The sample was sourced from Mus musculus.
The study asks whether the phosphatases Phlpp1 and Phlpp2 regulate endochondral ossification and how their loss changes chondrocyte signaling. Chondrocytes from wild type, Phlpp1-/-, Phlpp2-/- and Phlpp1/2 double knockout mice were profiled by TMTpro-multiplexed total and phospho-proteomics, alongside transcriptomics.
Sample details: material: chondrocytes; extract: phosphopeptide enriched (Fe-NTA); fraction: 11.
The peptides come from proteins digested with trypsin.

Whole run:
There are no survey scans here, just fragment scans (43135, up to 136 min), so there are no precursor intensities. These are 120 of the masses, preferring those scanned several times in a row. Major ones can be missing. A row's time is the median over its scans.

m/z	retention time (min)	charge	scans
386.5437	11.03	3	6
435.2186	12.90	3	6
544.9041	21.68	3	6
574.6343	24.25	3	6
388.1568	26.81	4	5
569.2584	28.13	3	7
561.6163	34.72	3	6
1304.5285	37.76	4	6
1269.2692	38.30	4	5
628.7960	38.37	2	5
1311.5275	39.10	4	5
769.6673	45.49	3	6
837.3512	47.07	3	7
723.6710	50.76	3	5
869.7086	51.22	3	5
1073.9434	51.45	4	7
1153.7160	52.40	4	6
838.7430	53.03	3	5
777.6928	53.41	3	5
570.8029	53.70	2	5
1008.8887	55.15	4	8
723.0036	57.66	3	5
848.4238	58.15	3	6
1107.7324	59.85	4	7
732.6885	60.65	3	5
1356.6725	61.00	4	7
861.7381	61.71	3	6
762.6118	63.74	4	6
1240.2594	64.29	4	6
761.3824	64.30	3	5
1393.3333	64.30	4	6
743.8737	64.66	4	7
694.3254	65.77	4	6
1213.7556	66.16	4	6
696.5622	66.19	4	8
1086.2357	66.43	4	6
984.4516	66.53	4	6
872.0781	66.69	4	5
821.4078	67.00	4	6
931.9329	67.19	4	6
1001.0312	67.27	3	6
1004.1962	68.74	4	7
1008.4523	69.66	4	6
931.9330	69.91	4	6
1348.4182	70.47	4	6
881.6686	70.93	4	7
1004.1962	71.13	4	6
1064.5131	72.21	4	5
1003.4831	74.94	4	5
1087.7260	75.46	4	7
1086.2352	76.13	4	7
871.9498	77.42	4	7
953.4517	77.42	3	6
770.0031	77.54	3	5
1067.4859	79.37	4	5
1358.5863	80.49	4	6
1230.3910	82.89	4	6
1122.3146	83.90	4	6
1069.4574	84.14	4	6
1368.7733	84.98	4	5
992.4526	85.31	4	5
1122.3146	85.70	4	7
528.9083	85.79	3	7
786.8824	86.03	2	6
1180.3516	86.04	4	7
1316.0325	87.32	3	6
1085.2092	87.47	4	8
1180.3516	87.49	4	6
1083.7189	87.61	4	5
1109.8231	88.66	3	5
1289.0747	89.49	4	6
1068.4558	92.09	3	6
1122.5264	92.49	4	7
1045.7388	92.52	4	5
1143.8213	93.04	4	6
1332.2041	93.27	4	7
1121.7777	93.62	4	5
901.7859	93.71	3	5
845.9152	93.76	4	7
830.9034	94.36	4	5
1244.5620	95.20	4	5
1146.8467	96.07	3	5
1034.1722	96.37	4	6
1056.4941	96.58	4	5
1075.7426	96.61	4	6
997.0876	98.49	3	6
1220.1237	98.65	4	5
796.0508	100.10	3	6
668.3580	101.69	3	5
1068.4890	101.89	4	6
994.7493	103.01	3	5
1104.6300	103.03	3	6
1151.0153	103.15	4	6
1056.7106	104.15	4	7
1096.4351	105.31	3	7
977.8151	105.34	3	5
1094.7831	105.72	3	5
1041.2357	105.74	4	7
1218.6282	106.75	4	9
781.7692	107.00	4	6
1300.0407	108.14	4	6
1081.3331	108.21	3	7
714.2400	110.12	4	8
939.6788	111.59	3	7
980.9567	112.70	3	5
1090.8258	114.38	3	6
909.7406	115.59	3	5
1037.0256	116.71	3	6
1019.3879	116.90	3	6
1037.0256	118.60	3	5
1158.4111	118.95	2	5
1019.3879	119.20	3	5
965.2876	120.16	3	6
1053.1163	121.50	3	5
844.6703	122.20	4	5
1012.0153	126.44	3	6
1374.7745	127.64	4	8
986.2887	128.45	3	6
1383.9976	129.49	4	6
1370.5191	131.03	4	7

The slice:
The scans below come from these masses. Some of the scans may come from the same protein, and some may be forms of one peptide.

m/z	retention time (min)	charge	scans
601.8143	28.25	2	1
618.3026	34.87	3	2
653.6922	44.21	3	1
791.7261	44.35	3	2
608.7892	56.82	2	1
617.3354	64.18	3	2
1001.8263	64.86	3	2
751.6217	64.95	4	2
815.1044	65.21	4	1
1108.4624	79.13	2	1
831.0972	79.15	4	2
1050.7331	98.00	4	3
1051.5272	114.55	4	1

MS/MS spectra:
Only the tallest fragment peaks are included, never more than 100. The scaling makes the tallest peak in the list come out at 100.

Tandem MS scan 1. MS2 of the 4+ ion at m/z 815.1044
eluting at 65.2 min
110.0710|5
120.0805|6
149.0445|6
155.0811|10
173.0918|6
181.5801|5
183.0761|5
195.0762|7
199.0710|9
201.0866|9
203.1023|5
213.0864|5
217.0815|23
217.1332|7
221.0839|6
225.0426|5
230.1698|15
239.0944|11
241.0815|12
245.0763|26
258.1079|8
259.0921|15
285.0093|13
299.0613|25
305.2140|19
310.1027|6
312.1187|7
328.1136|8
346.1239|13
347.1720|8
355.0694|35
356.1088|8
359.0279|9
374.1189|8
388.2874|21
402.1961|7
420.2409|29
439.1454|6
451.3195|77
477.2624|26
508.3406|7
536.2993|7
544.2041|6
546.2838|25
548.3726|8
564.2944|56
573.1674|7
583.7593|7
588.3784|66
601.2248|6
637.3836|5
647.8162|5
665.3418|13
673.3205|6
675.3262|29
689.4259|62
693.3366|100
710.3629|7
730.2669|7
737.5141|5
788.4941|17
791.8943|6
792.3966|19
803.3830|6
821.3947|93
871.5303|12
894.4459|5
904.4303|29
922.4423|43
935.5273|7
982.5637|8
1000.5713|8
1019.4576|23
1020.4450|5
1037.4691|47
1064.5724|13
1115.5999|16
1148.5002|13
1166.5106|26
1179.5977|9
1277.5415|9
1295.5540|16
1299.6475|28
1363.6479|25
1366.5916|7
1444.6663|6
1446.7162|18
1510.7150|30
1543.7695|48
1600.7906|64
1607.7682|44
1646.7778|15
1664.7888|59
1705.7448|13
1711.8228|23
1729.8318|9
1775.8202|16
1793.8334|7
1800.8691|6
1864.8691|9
Explained peaks:
y1	451.3195
y2	588.3784
y3	689.4259
y4	788.4941
y5	935.5273
y6	1064.5724
y7	1179.5977
y8²⁺	647.8162
y11	1705.7448
b1	420.2409
b2	477.2624
b3	564.2944
b4	693.3366
b5	821.3947
b6	922.4423
b7	1037.4691
b8	1166.5106
b9	1295.5540
b10	1366.5916
y5-CH4SO	871.5303
y6-CH4SO	1000.5713
y7-CH4SO	1115.5999
y9-H3PO4	1363.6479
y10-H3PO4	1510.7150
y11-H3PO4	1607.7682
y12-H3PO4	1664.7888
y13-H3PO4	1793.8334
y14-H3PO4	1864.8691
b3-H2O	546.2838
b4-H2O	675.3262
b5-H2O	803.3830
b6-H2O	904.4303
b7-H2O	1019.4576
b7-NH3	1020.4450
b8-H2O	1148.5002
b9-H2O	1277.5415
a3	536.2993
a4	665.3418
a6	894.4459
int(GP)	155.0811
int(EA-CO)	173.0918
int(EA-H2O)	183.0761
int(SE-H2O)	199.0710
int(EA)	201.0866
int(SE)	217.0815
int(EE-H2O)	241.0815
int(DE)	245.0763
int(EQ)	258.1079
int(EE)	259.0921
int(TDE-H2O)	328.1136
int(TDE)	346.1239
int(DEE-H2O)	356.1088
int(DEE)	374.1189
immonium H	110.0710
immonium F	120.0805
intact tag	305.2140
Shortlist:
* [+304.2071]-DGSEQTDEEAEGPFS[+79.9663]DDEM[+15.9949]VTHK[+304.2071] | confident

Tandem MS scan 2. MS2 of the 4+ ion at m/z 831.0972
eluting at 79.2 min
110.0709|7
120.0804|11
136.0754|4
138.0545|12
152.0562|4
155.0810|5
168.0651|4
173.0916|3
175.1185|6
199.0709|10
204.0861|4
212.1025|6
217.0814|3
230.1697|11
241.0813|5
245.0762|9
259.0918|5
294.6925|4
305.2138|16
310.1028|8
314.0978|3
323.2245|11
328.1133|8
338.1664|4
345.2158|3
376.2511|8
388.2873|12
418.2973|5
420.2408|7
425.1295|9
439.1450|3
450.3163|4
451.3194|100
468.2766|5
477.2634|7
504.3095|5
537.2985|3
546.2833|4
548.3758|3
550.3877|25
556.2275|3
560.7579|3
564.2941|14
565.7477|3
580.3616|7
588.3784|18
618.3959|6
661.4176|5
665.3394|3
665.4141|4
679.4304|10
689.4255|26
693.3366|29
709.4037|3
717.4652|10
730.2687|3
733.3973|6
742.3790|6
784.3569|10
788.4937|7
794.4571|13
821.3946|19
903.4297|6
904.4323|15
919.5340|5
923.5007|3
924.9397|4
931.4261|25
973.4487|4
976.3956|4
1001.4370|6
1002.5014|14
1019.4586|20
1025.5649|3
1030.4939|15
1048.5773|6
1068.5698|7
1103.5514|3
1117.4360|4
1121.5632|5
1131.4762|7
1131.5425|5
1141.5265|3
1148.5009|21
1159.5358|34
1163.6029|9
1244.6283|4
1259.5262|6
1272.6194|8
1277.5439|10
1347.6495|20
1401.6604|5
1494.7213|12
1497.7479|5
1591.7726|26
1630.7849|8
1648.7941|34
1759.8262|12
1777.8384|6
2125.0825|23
Relative to scan 1, the neutral mass is about 63.97 Da heavier. The peaks in common include scan 1's b2, b3, b4, b5, y1, y2, y3 and y4.
Explained peaks:
y1	451.3194
y2	588.3784
y2²⁺	294.6925
y3	689.4255
y3²⁺	345.2158
y4	788.4937
y5	919.5340
y6	1048.5773
y7	1163.6029
b1	420.2408
b2	477.2634
b3	564.2941
b4	693.3366
b5	821.3946
b7	1117.4360
y9-H3PO4	1347.6495
y10-H3PO4	1494.7213
y11-H3PO4	1591.7726
y12-H3PO4	1648.7941
y13-H3PO4	1777.8384
y14-H3PO4²⁺	924.9397
b3-H2O	546.2833
b6-H3PO4	904.4323
b7-H3PO4	1019.4586
b8-H3PO4	1148.5009
b9-H3PO4	1277.5439
a4	665.3394
int(GP)	155.0810
int(SE-H2O)	199.0709
int(SE)	217.0814
int(EE-H2O)	241.0813
int(DE)	245.0762
int(EE)	259.0918
immonium H	110.0709
immonium F	120.0804
intact tag	305.2138
Shortlist:
* [+304.2071]-DGSEQT[+79.9663]DEEAEGPFS[+79.9663]DDEMVTHK[+304.2071] | confident

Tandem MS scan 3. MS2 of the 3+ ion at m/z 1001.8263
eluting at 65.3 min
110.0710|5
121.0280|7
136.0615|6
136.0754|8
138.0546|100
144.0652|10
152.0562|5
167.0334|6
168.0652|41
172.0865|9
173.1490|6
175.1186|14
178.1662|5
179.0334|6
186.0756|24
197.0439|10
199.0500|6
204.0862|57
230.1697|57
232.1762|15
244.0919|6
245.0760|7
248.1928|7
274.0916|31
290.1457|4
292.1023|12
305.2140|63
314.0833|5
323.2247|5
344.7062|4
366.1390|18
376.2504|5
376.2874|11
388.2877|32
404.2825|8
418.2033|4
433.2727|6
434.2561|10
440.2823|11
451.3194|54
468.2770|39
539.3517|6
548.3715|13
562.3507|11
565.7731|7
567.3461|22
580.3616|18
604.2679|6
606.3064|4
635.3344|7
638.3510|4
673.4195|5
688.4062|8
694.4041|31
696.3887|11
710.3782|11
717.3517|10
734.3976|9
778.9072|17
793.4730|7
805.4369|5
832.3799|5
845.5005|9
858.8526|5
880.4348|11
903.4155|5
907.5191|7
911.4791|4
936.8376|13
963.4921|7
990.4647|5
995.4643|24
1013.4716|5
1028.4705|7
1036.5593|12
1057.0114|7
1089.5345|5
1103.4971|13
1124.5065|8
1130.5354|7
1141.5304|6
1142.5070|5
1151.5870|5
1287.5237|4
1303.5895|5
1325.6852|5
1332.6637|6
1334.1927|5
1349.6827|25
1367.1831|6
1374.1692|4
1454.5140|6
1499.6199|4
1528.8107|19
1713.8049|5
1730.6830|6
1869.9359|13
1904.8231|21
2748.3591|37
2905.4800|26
Explained peaks:
y1	451.3194
y2	580.3616
y3	694.4041
y4	793.4730
y5	907.5191
y6	1036.5593
y7	1151.5870
y9	1349.6827
b1	468.2770
b2	567.3461
b3	696.3887
y2-H2O	562.3507
y9-NH3	1332.6637
b5-H3PO4	880.4348
b6-H3PO4	995.4643
b7-H3PO4	1124.5065
b8-H3PO4²⁺	778.9072
b11-H3PO4	1869.9359
b13-H3PO4²⁺	1057.0114
a1	440.2823
a2	539.3517
immonium Y	136.0754
intact tag	305.2140
Shortlist:
* [+304.2071]-YVES[+79.9663]DDEK[+304.2071]PTDENVNEK[+304.2071] | confident

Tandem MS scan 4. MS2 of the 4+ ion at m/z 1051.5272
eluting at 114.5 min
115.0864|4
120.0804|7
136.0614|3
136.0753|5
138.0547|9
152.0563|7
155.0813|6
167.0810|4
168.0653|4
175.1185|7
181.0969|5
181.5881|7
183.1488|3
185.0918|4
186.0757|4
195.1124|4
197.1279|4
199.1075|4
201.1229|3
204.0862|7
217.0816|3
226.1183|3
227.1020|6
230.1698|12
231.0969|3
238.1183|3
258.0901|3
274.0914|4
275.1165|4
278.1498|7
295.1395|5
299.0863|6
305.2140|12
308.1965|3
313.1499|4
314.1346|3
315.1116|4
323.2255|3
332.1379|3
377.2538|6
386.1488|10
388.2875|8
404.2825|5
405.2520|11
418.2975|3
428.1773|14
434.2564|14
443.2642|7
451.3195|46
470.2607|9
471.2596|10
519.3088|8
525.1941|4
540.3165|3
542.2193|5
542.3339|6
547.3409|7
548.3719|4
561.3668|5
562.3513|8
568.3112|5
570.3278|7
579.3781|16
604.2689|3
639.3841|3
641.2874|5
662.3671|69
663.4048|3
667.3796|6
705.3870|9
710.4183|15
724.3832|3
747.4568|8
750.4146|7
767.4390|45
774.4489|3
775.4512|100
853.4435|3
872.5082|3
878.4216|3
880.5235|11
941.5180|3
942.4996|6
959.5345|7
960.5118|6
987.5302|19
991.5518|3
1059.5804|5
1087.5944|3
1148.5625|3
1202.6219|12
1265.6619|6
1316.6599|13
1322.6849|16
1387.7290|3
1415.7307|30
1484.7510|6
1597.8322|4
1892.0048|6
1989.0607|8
Explained peaks:
y1	451.3195
y2	579.3781
y3	710.4183
y4	767.4390
y5	880.5235
y8	1265.6619
y9	1322.6849
y14	1892.0048
y15	1989.0607
b1	434.2564
b2	547.3409
b3	662.3671
b4	775.4512
b5	872.5082
b6	959.5345
b7	1087.5944
b8	1202.6219
b9	1316.6599
b10	1415.7307
y2-H2O	561.3668
y2-NH3	562.3513
y4-NH3	750.4146
y6-NH3	991.5518
b6-H2O	941.5180
b11-H2O	1484.7510
b12-H2O	1597.8322
a4	747.4568
a10	1387.7290
int(GP)	155.0813
int(PS-H2O)	167.0810
int(PS)	185.0918
int(PP)	195.1124
int(SL)	201.1229
int(TE)	231.0969
int(PC[+57.0215])	258.0901
int(PSQ-H2O)	295.1395
int(PPL)	308.1965
int(PSQ)	313.1499
int(GPC[+57.0215])	315.1116
int(PC[+57.0215]Q)	386.1488
int(PPPL)	405.2520
int(PSQD)	428.1773
int(PPLY)	471.2596
int(PSQDN)	542.2193
int(PPPLY)	568.3112
int(PPLYV)	570.3278
int(PSQDNV)	641.2874
int(PPPLYV)	667.3796
immonium Y	136.0753
intact tag	305.2140
Shortlist:
* [+304.2071]-ELDLPSQDNVSLTSTET[+79.9663]PPPLYVGPC[+57.0215]QLGMQK[+304.2071] | unlikely
* [+304.2071]-ELDLPSQDNVS[+79.9663]LTSTETPPPLYVGPC[+57.0215]QLGMQK[+304.2071] | unlikely
* [+304.2071]-ELDLPSQDNVSLTS[+79.9663]TETPPPLYVGPC[+57.0215]QLGMQK[+304.2071] | unlikely
* [+304.2071]-ELDLPSQDNVSLT[+79.9663]STETPPPLYVGPC[+57.0215]QLGMQK[+304.2071] | unlikely
Positional isomers that this scan does not fully resolve.

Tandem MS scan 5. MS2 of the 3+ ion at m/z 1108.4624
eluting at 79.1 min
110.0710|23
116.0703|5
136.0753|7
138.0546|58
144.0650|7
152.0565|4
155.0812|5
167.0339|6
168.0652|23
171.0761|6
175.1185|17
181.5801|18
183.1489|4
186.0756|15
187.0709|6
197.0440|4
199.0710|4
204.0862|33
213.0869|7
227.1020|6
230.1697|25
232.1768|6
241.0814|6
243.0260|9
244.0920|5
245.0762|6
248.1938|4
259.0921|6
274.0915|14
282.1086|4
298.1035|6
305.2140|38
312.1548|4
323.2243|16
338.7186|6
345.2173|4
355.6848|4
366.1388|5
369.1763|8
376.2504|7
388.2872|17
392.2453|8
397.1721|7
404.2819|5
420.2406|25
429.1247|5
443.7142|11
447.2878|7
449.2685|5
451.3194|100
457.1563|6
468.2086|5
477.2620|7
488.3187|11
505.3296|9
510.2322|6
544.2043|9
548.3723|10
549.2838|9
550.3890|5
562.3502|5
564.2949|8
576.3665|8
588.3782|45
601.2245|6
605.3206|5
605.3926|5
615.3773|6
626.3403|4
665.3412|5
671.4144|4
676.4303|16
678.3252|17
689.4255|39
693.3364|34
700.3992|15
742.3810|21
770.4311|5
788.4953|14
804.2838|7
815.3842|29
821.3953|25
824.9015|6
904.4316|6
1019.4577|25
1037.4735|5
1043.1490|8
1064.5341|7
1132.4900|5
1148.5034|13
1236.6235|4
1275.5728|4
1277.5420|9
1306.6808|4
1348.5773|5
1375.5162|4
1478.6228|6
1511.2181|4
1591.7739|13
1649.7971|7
Explained peaks:
y1	451.3194
y2	588.3782
y3	689.4255
y3²⁺	345.2173
y4	788.4953
b1	420.2406
b2	477.2620
b3	564.2949
b4	693.3364
b5	821.3953
b9	1375.5162
y3-H2O	671.4144
y11-H3PO4	1591.7739
y12-H3PO4²⁺	824.9015
b6-H3PO4	904.4316
b7-H3PO4	1019.4577
b8-H3PO4	1148.5034
b9-H3PO4	1277.5420
b10-H3PO4	1348.5773
a1	392.2453
a2	449.2685
a4	665.3412
immonium H	110.0710
intact tag	305.2140
Shortlist:
* [+304.2071]-DGSEQT[+79.9663]DEEAEGPFS[+79.9663]DDEMVTHK[+304.2071] at M+2 | confident

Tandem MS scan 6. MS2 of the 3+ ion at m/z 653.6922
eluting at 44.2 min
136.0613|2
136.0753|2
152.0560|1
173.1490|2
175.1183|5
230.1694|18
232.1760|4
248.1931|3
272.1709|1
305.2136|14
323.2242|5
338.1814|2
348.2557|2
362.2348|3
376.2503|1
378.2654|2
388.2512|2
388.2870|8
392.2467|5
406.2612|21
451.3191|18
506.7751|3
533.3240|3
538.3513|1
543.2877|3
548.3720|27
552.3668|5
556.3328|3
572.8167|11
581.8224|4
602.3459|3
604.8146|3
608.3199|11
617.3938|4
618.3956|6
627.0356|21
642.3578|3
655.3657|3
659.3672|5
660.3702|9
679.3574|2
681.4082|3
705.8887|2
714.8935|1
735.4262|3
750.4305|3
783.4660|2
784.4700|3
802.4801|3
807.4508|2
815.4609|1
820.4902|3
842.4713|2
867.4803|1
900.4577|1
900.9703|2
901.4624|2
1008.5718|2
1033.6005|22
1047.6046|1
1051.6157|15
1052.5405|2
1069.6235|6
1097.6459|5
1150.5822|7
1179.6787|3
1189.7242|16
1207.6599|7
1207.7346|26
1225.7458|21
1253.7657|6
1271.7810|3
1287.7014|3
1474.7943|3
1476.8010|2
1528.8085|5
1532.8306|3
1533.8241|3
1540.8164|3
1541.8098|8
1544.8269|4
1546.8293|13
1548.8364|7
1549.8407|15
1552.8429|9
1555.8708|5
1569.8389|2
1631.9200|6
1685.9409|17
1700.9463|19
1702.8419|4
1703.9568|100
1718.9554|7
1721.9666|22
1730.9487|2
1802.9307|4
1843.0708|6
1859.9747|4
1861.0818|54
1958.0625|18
Explained peaks:
y1	451.3191
y2	552.3668
y3	681.4082
b1	392.2467
b3	608.3199
b4	679.3574
b5²⁺	556.3328
y4-H3PO4	750.4305
y6-H3PO4	1253.7657
y8-H3PO4²⁺	735.4262
b7-H3PO4²⁺	655.3657
b8-H3PO4²⁺	705.8887
intact tag	305.2136
Shortlist:
* [+304.2071]-STDAK[+304.2071]S[+79.9663]ETK[+304.2071] | probable

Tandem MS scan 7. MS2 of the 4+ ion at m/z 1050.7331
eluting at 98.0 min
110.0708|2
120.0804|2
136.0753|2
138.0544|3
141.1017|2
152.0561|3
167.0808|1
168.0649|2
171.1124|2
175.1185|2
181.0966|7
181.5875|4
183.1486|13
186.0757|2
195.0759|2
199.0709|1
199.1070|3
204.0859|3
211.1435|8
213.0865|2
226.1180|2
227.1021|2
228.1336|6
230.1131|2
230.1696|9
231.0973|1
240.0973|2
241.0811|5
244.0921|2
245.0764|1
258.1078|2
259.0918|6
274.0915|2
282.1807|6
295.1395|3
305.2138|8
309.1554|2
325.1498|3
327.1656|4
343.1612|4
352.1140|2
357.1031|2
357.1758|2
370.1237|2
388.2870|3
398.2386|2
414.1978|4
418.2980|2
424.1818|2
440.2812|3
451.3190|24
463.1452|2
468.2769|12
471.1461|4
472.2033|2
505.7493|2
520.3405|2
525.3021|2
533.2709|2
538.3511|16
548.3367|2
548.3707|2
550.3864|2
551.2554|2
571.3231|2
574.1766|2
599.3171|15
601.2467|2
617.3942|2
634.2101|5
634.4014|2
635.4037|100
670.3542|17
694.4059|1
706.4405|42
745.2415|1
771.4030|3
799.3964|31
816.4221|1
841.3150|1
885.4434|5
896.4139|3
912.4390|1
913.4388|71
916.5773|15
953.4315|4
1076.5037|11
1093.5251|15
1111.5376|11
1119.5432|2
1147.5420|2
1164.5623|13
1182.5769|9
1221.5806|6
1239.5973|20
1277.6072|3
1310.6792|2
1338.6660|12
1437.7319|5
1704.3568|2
Explained peaks:
y1	451.3190
y2	538.3511
y3	635.4037
y4	706.4405
y6	916.5773
b1	468.2769
b2	599.3171
b3	670.3542
b4	799.3964
b5	913.4388
b7	1111.5376
b8	1182.5769
b9	1239.5973
b10	1338.6660
b11	1437.7319
y2-H2O	520.3405
y3-H2O	617.3942
b5-NH3	896.4139
b7-H2O	1093.5251
b8-H2O	1164.5623
b9-H2O	1221.5806
a1	440.2812
a2	571.3231
a4	771.4030
a5	885.4434
a10	1310.6792
int(PT-CO)	171.1124
int(PT-H2O)	181.0966
int(PI-CO)	183.1486
int(PT)	199.1070
int(PI)	211.1435
int(VQ)	228.1336
int(TAG)	230.1131
int(EE-CO)	231.0973
int(QE-H2O)	240.0973
int(EE-H2O)	241.0811
int(EN)	244.0921
int(ED)	245.0764
int(QE)	258.1078
int(EE)	259.0918
int(PIA)	282.1807
int(PTAG)	327.1656
int(DNL)	343.1612
int(VQE)	357.1758
int(EDNL)	472.2033
int(PTAGVV)	525.3021
immonium Y	136.0753
intact tag	305.2138
Shortlist:
* [+304.2071]-YMAENPTAGVVQEEEEDNLEYDS[+79.9663]DGNPIAPSK[+304.2071] | possible
* [+304.2071]-YMAENPTAGVVQEEEEDNLEY[+79.9663]DSDGNPIAPSK[+304.2071] | unlikely
Positional isomers that this scan does not fully resolve.

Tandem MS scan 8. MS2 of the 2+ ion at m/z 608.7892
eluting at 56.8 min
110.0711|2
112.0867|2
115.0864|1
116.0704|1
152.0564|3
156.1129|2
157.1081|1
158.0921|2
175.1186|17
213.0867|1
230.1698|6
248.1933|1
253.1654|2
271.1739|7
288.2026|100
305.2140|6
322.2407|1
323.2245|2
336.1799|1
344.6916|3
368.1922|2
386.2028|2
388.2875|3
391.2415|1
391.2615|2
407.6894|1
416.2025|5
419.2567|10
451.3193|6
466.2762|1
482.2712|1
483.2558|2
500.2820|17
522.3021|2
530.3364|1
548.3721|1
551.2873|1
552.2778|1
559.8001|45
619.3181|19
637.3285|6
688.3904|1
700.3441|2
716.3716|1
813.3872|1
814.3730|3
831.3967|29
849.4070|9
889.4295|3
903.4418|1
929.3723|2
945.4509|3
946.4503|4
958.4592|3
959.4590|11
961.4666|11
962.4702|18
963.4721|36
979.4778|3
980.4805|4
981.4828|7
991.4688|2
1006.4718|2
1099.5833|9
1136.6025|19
Explained peaks:
y1	175.1186
y2	288.2026
y4	500.2820
b1	419.2567
b5	929.3723
y1-H2O	157.1081
y1-NH3	158.0921
y2-NH3	271.1739
y3-NH3	386.2028
y4-H2O	482.2712
y4-NH3	483.2558
y6-H3PO4	700.3441
b3-H3PO4	619.3181
b4-H3PO4	716.3716
b5-H3PO4	831.3967
a1	391.2615
a2	522.3021
precursor-H3PO4²⁺	559.8001
int(PD)	213.0867
immonium R-NH3	112.0867
intact tag	305.2140
Shortlist:
* [+304.2071]-NMS[+79.9663]PDLR | probable

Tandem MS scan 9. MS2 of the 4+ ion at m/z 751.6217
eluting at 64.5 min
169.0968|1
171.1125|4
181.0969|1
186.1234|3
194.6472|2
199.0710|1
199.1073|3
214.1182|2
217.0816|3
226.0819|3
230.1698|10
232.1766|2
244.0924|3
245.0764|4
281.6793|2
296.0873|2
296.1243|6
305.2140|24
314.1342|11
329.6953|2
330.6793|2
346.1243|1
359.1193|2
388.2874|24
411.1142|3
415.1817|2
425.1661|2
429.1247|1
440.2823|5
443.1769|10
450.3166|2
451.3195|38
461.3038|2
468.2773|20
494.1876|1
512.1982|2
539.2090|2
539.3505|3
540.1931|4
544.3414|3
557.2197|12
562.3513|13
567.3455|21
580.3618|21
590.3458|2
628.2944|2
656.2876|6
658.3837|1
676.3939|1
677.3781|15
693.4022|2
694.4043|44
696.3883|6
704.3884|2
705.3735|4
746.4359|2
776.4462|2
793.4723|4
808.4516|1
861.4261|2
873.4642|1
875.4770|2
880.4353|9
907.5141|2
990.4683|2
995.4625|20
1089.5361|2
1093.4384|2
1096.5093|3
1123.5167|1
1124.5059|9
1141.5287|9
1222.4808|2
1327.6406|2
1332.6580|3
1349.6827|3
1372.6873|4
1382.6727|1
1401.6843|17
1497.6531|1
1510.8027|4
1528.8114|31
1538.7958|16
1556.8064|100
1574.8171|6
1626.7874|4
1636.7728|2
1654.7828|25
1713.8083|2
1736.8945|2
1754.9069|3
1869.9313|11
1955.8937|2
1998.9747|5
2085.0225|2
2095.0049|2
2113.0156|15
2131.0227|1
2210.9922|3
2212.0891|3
Same neutral mass as scan 3, at another charge. Shared peaks include scan 3's b2, b3, y1, y2, y3, y4, y5 and y9.
Explained peaks:
y1	451.3195
y2	580.3618
y3	694.4043
y4	793.4723
y5	907.5141
y9	1349.6827
b1	468.2773
b2	567.3455
b3	696.3883
b6	1093.4384
b7	1222.4808
b8	1654.7828
b13	2210.9922
y2-H2O	562.3513
y2-H2O²⁺	281.6793
y3-H2O	676.3939
y3-NH3	677.3781
y4-NH3	776.4462
y9-NH3	1332.6580
b5-H3PO4	880.4353
b6-H3PO4	995.4625
b7-H3PO4	1124.5059
b8-H3PO4	1556.8064
b8-H2O	1636.7728
b10-H3PO4	1754.9069
b11-H3PO4	1869.9313
b12-H3PO4	1998.9747
b13-H3PO4	2113.0156
b14-H3PO4	2212.0891
a1	440.2823
a2	539.3505
a8	1626.7874
int(PT-CO)	171.1125
int(PT-H2O)	181.0969
int(NV-CO)	186.1234
int(TD-H2O)	199.0710
int(PT)	199.1073
int(NV)	214.1182
int(TD)	217.0816
int(EN-H2O)	226.0819
int(EN)	244.0924
int(DE)	245.0764
int(PTD-H2O)	296.1243
int(PTD)	314.1342
int(TDE)	346.1243
int(DEN)	359.1193
int(PTDE)	443.1769
int(PTDEN)	557.2197
int(PTDENV)	656.2876
int(K[+304.2071]PTD)	746.4359
intact tag	305.2140
Shortlist:
* [+304.2071]-YVES[+79.9663]DDEK[+304.2071]PTDENVNEK[+304.2071] | confident

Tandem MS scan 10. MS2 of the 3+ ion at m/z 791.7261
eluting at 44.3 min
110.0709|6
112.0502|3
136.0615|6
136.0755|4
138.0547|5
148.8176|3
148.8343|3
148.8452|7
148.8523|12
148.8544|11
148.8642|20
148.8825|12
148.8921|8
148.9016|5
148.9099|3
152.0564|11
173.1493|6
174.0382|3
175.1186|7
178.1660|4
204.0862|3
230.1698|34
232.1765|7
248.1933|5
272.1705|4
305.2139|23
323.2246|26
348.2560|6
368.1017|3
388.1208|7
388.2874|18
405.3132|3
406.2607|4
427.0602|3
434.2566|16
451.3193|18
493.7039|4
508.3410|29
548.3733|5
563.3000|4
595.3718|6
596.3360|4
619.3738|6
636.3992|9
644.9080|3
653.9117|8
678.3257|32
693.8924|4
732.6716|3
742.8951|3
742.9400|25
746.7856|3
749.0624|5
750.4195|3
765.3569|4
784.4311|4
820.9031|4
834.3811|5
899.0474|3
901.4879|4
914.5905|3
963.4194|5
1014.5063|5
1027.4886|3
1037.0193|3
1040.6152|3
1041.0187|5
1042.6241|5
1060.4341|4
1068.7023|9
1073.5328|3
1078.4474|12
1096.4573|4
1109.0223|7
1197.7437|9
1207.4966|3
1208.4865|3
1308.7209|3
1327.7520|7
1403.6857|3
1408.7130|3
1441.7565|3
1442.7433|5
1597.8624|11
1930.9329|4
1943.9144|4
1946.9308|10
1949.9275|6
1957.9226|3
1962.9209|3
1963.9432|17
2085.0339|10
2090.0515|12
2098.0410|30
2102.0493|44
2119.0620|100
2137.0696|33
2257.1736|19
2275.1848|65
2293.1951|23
Explained peaks:
y1	451.3193
y2	508.3410
y3	636.3992
y4	1068.7023
y5	1197.7437
b1	434.2566
b2	563.3000
b3	678.3257
b4	765.3569
y3-NH3	619.3738
y9-H3PO4	1597.8624
b5-H3PO4	834.3811
b6-H3PO4	963.4194
b7-H3PO4	1078.4474
b8-H3PO4	1207.4966
a1	406.2607
intact tag	305.2139
Shortlist:
* [+304.2071]-EEDSS[+79.9663]EDEK[+304.2071]QGK[+304.2071] | probable

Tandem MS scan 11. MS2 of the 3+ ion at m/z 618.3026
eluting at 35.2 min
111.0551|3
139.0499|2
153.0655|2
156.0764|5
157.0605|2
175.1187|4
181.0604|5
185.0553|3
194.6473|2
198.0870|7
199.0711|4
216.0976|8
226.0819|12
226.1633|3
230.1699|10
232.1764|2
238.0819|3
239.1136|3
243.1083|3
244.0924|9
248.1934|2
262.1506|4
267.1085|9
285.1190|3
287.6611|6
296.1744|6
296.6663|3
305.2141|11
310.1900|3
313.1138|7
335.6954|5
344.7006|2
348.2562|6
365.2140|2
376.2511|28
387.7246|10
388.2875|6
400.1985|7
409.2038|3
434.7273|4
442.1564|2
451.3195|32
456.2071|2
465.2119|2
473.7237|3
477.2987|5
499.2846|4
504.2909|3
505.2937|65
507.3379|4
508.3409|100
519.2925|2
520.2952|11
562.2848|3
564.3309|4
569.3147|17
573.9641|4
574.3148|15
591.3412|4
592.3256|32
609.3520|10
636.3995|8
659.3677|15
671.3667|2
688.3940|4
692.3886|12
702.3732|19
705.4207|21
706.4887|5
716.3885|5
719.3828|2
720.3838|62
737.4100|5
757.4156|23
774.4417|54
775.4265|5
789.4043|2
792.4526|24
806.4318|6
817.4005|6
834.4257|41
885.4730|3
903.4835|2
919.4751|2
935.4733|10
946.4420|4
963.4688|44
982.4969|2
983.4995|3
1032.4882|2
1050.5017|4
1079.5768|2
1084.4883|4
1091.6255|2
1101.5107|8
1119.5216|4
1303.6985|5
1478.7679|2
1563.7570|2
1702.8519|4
Explained peaks:
y1	451.3195
y1²⁺	226.1633
y2	508.3409
y3	636.3995
b1	376.2511
b2	505.2937
b3	592.3256
b4	720.3838
b5	834.4257
b6	963.4688
b7	1050.5017
y3-NH3²⁺	310.1900
y4-H3PO4	705.4207
y5-H3PO4	792.4526
b3-H2O	574.3148
b4-H2O	702.3732
b5-NH3	817.4005
b6-NH3	946.4420
b7-H2O	1032.4882
b8-H3PO4	1119.5216
a1	348.2562
a2	477.2987
a3	564.3309
a4	692.3886
a5	806.4318
a6	935.4733
int(SQ-H2O)	198.0870
int(SQ)	216.0976
int(NE-H2O)	226.0819
int(QN)	243.1083
int(NE)	244.0924
intact tag	305.2141
Shortlist:
* [+304.2071]-AESQNESS[+79.9663]QGK[+304.2071] | confident

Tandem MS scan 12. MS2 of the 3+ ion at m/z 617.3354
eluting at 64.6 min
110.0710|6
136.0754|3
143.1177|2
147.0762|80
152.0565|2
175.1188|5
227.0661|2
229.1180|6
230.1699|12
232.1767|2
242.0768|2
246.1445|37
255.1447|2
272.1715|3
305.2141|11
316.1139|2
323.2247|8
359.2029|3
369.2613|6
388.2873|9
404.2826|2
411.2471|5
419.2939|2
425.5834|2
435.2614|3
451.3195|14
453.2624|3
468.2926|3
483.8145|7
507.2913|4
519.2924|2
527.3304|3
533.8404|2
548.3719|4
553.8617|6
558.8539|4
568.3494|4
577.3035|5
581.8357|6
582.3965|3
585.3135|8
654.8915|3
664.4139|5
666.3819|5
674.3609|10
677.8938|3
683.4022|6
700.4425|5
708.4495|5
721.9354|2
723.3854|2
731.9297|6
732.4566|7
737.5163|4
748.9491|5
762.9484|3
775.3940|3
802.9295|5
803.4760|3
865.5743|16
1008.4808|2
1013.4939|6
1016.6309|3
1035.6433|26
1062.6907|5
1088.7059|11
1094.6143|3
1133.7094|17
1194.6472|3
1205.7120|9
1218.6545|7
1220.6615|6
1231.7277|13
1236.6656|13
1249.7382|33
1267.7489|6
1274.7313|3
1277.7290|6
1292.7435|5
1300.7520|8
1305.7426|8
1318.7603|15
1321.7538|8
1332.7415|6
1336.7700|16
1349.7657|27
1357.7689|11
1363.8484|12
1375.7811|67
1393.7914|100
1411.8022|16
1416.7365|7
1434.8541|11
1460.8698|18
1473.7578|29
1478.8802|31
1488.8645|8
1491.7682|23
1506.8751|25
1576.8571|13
Explained peaks:
y1	147.0762
y2	246.1445
b1	737.5163
b1²⁺	369.2613
b2	865.5743
b3²⁺	483.8145
b6²⁺	674.3609
b8	1491.7682
b9²⁺	802.9295
y2-NH3	229.1180
b4-H3PO4	1035.6433
b6-H3PO4	1249.7382
b7-H3PO4	1336.7700
b7-H2O	1416.7365
b8-H3PO4	1393.7914
b8-H2O	1473.7578
b9-H3PO4	1506.8751
b10-H3PO4²⁺	803.4760
intact tag	305.2141
Shortlist:
* [+304.2071]-K[+304.2071]QTS[+79.9663]VDSGIVQ | probable
* [+304.2071]-K[+304.2071]QTSVDS[+79.9663]GIVQ | unlikely
Positional isomers that this scan does not fully resolve.

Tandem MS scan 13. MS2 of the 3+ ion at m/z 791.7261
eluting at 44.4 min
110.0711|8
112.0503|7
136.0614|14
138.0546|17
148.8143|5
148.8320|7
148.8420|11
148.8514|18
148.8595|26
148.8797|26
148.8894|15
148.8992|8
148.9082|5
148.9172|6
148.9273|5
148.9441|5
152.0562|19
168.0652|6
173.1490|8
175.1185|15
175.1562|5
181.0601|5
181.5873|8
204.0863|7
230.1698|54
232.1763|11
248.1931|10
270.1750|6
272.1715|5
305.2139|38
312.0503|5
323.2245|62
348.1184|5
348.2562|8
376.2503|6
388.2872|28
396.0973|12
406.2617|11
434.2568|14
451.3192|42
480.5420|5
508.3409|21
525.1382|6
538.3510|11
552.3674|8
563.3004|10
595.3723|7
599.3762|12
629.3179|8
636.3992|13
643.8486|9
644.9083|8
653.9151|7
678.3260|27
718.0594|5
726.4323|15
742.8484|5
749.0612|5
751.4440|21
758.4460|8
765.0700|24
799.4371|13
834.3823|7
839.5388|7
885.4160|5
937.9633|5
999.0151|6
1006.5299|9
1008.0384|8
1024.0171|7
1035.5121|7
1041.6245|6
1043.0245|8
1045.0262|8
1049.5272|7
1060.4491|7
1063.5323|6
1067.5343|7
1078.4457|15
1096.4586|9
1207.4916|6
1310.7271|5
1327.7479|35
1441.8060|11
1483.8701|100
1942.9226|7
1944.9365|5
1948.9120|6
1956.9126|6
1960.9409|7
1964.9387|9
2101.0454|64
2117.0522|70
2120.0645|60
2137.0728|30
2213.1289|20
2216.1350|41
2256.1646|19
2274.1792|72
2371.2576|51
Explained peaks:
y1	451.3192
y2	508.3409
y3	636.3992
y5²⁺	599.3762
y7	1441.8060
b1	434.2568
b2	563.3004
b3	678.3260
y9-H3PO4²⁺	799.4371
b5-H3PO4	834.3823
b7-H3PO4	1078.4457
b8-H3PO4	1207.4916
a1	406.2617
intact tag	305.2139
Shortlist:
* [+304.2071]-EEDS[+79.9663]SEDEK[+304.2071]QGK[+304.2071] | possible
* [+304.2071]-EEDSS[+79.9663]EDEK[+304.2071]QGK[+304.2071] | possible
Positional isomers that this scan does not fully resolve.

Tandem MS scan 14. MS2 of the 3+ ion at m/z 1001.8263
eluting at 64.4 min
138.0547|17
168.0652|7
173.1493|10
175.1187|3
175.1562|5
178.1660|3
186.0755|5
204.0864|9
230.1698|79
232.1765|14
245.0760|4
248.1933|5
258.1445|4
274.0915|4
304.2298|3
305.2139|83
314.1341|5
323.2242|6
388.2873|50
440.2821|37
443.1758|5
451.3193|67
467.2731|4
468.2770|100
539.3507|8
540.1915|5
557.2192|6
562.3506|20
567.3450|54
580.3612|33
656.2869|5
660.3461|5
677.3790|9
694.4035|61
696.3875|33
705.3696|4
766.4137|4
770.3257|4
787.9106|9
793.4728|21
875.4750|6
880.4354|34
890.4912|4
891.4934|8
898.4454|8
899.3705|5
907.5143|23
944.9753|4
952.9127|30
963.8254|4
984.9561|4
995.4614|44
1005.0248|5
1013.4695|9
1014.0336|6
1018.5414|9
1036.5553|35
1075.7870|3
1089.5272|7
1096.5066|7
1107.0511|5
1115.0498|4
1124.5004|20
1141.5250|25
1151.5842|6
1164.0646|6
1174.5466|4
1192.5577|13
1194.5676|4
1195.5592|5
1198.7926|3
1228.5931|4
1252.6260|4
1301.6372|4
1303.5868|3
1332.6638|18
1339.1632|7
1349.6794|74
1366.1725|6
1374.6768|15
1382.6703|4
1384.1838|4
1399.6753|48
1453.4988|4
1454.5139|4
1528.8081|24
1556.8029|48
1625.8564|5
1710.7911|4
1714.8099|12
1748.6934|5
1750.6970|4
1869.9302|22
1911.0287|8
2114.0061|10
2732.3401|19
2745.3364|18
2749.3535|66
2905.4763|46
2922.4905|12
Same precursor as scan 3. Recurring here: scan 3's y1, y2, y3, y4, y5, y6, y7 and y9.
Explained peaks:
y1	451.3193
y2	580.3612
y3	694.4035
y4	793.4728
y5	907.5143
y6	1036.5553
y7	1151.5842
y8	1252.6260
y9	1349.6794
y10²⁺	891.4934
y11	1911.0287
b1	468.2770
b2	567.3450
b3	696.3875
y2-H2O	562.3506
y3-NH3	677.3790
y5-NH3	890.4912
y6-H2O	1018.5414
y9-NH3	1332.6638
y12-NH3²⁺	1005.0248
b5-H3PO4	880.4354
b6-H3PO4	995.4614
b7-H3PO4	1124.5004
b8-H3PO4	1556.8029
b11-H3PO4	1869.9302
a1	440.2821
a2	539.3507
int(DE)	245.0760
int(PTD)	314.1341
int(PTDE)	443.1758
int(PTDEN)	557.2192
int(PTDENV)	656.2869
intact tag	305.2139
Shortlist:
* [+304.2071]-YVES[+79.9663]DDEK[+304.2071]PTDENVNEK[+304.2071] | confident

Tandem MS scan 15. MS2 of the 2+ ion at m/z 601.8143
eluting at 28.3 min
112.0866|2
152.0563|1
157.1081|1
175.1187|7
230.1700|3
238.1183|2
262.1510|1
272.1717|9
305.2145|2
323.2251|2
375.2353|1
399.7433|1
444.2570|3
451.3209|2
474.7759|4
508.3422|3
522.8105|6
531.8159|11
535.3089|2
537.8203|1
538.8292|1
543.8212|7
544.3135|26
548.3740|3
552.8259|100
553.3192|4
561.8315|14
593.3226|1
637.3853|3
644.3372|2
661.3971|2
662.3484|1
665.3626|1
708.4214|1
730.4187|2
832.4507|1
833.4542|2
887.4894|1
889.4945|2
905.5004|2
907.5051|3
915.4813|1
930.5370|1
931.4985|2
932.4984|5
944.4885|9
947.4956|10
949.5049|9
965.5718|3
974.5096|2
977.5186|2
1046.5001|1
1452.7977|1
Explained peaks:
y1	175.1187
y2	262.1510
y3	375.2353
b3	661.3971
y1-H2O	157.1081
y4-H3PO4	444.2570
y6-H3PO4	644.3372
b4-H3PO4	730.4187
b6-H3PO4	930.5370
precursor-H3PO4²⁺	552.8259
immonium R-NH3	112.0866
intact tag	305.2145
Shortlist:
* [+304.2071]-RAES[+79.9663]LSR | likely

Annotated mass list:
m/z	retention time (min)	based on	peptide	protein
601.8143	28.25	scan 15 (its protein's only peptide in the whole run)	[+304.2071]-RAES[+79.9663]LSR (uncertain)	Trnp1 (or a close relative), if the peptide is right (rests on one peptide)
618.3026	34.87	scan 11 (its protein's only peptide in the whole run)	[+304.2071]-AESQNESS[+79.9663]QGK[+304.2071]	Tlk1 (rests on one peptide)
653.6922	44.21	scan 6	[+304.2071]-STDAK[+304.2071]S[+79.9663]ETK[+304.2071]	Atrx
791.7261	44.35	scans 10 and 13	[+304.2071]-EEDSS[+79.9663]EDEK[+304.2071]QGK[+304.2071]	Atrx
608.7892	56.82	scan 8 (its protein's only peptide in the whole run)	[+304.2071]-NMS[+79.9663]PDLR	Add3 (rests on one peptide)
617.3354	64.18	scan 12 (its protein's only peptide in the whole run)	[+304.2071]-K[+304.2071]QTS[+79.9663]VDSGIVQ (site uncertain)	Dock1 (rests on one peptide)
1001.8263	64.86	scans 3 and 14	[+304.2071]-YVES[+79.9663]DDEK[+304.2071]PTDENVNEK[+304.2071]	Atrx
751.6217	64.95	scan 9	[+304.2071]-YVES[+79.9663]DDEK[+304.2071]PTDENVNEK[+304.2071]	Atrx
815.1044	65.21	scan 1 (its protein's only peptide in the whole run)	[+304.2071]-DGSEQTDEEAEGPFS[+79.9663]DDEM[+15.9949]VTHK[+304.2071]	Reep3 (rests on one peptide)
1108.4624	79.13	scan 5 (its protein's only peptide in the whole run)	[+304.2071]-DGSEQT[+79.9663]DEEAEGPFS[+79.9663]DDEMVTHK[+304.2071] at M+2	Reep3 (rests on one peptide)
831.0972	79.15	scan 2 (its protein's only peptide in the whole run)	[+304.2071]-DGSEQT[+79.9663]DEEAEGPFS[+79.9663]DDEMVTHK[+304.2071]	Reep3 (rests on one peptide)
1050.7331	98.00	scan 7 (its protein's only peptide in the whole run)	[+304.2071]-YMAENPTAGVVQEEEEDNLEYDS[+79.9663]DGNPIAPSK[+304.2071] (site uncertain)	Ddx42 (rests on one peptide)
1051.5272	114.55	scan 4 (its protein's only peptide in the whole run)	[+304.2071]-ELDLPSQDNVSLTSTET[+79.9663]PPPLYVGPC[+57.0215]QLGMQK[+304.2071] (site uncertain)	Rhbdf1 (rests on one peptide)

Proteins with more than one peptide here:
- Scans 3, 6, 9, 10, 13 and 14: 3 peptides of Transcriptional regulator ATRX (Atrx, Q61687). These scans cover residues 89-105, 435-443 and 825-836 of its 2476 residues.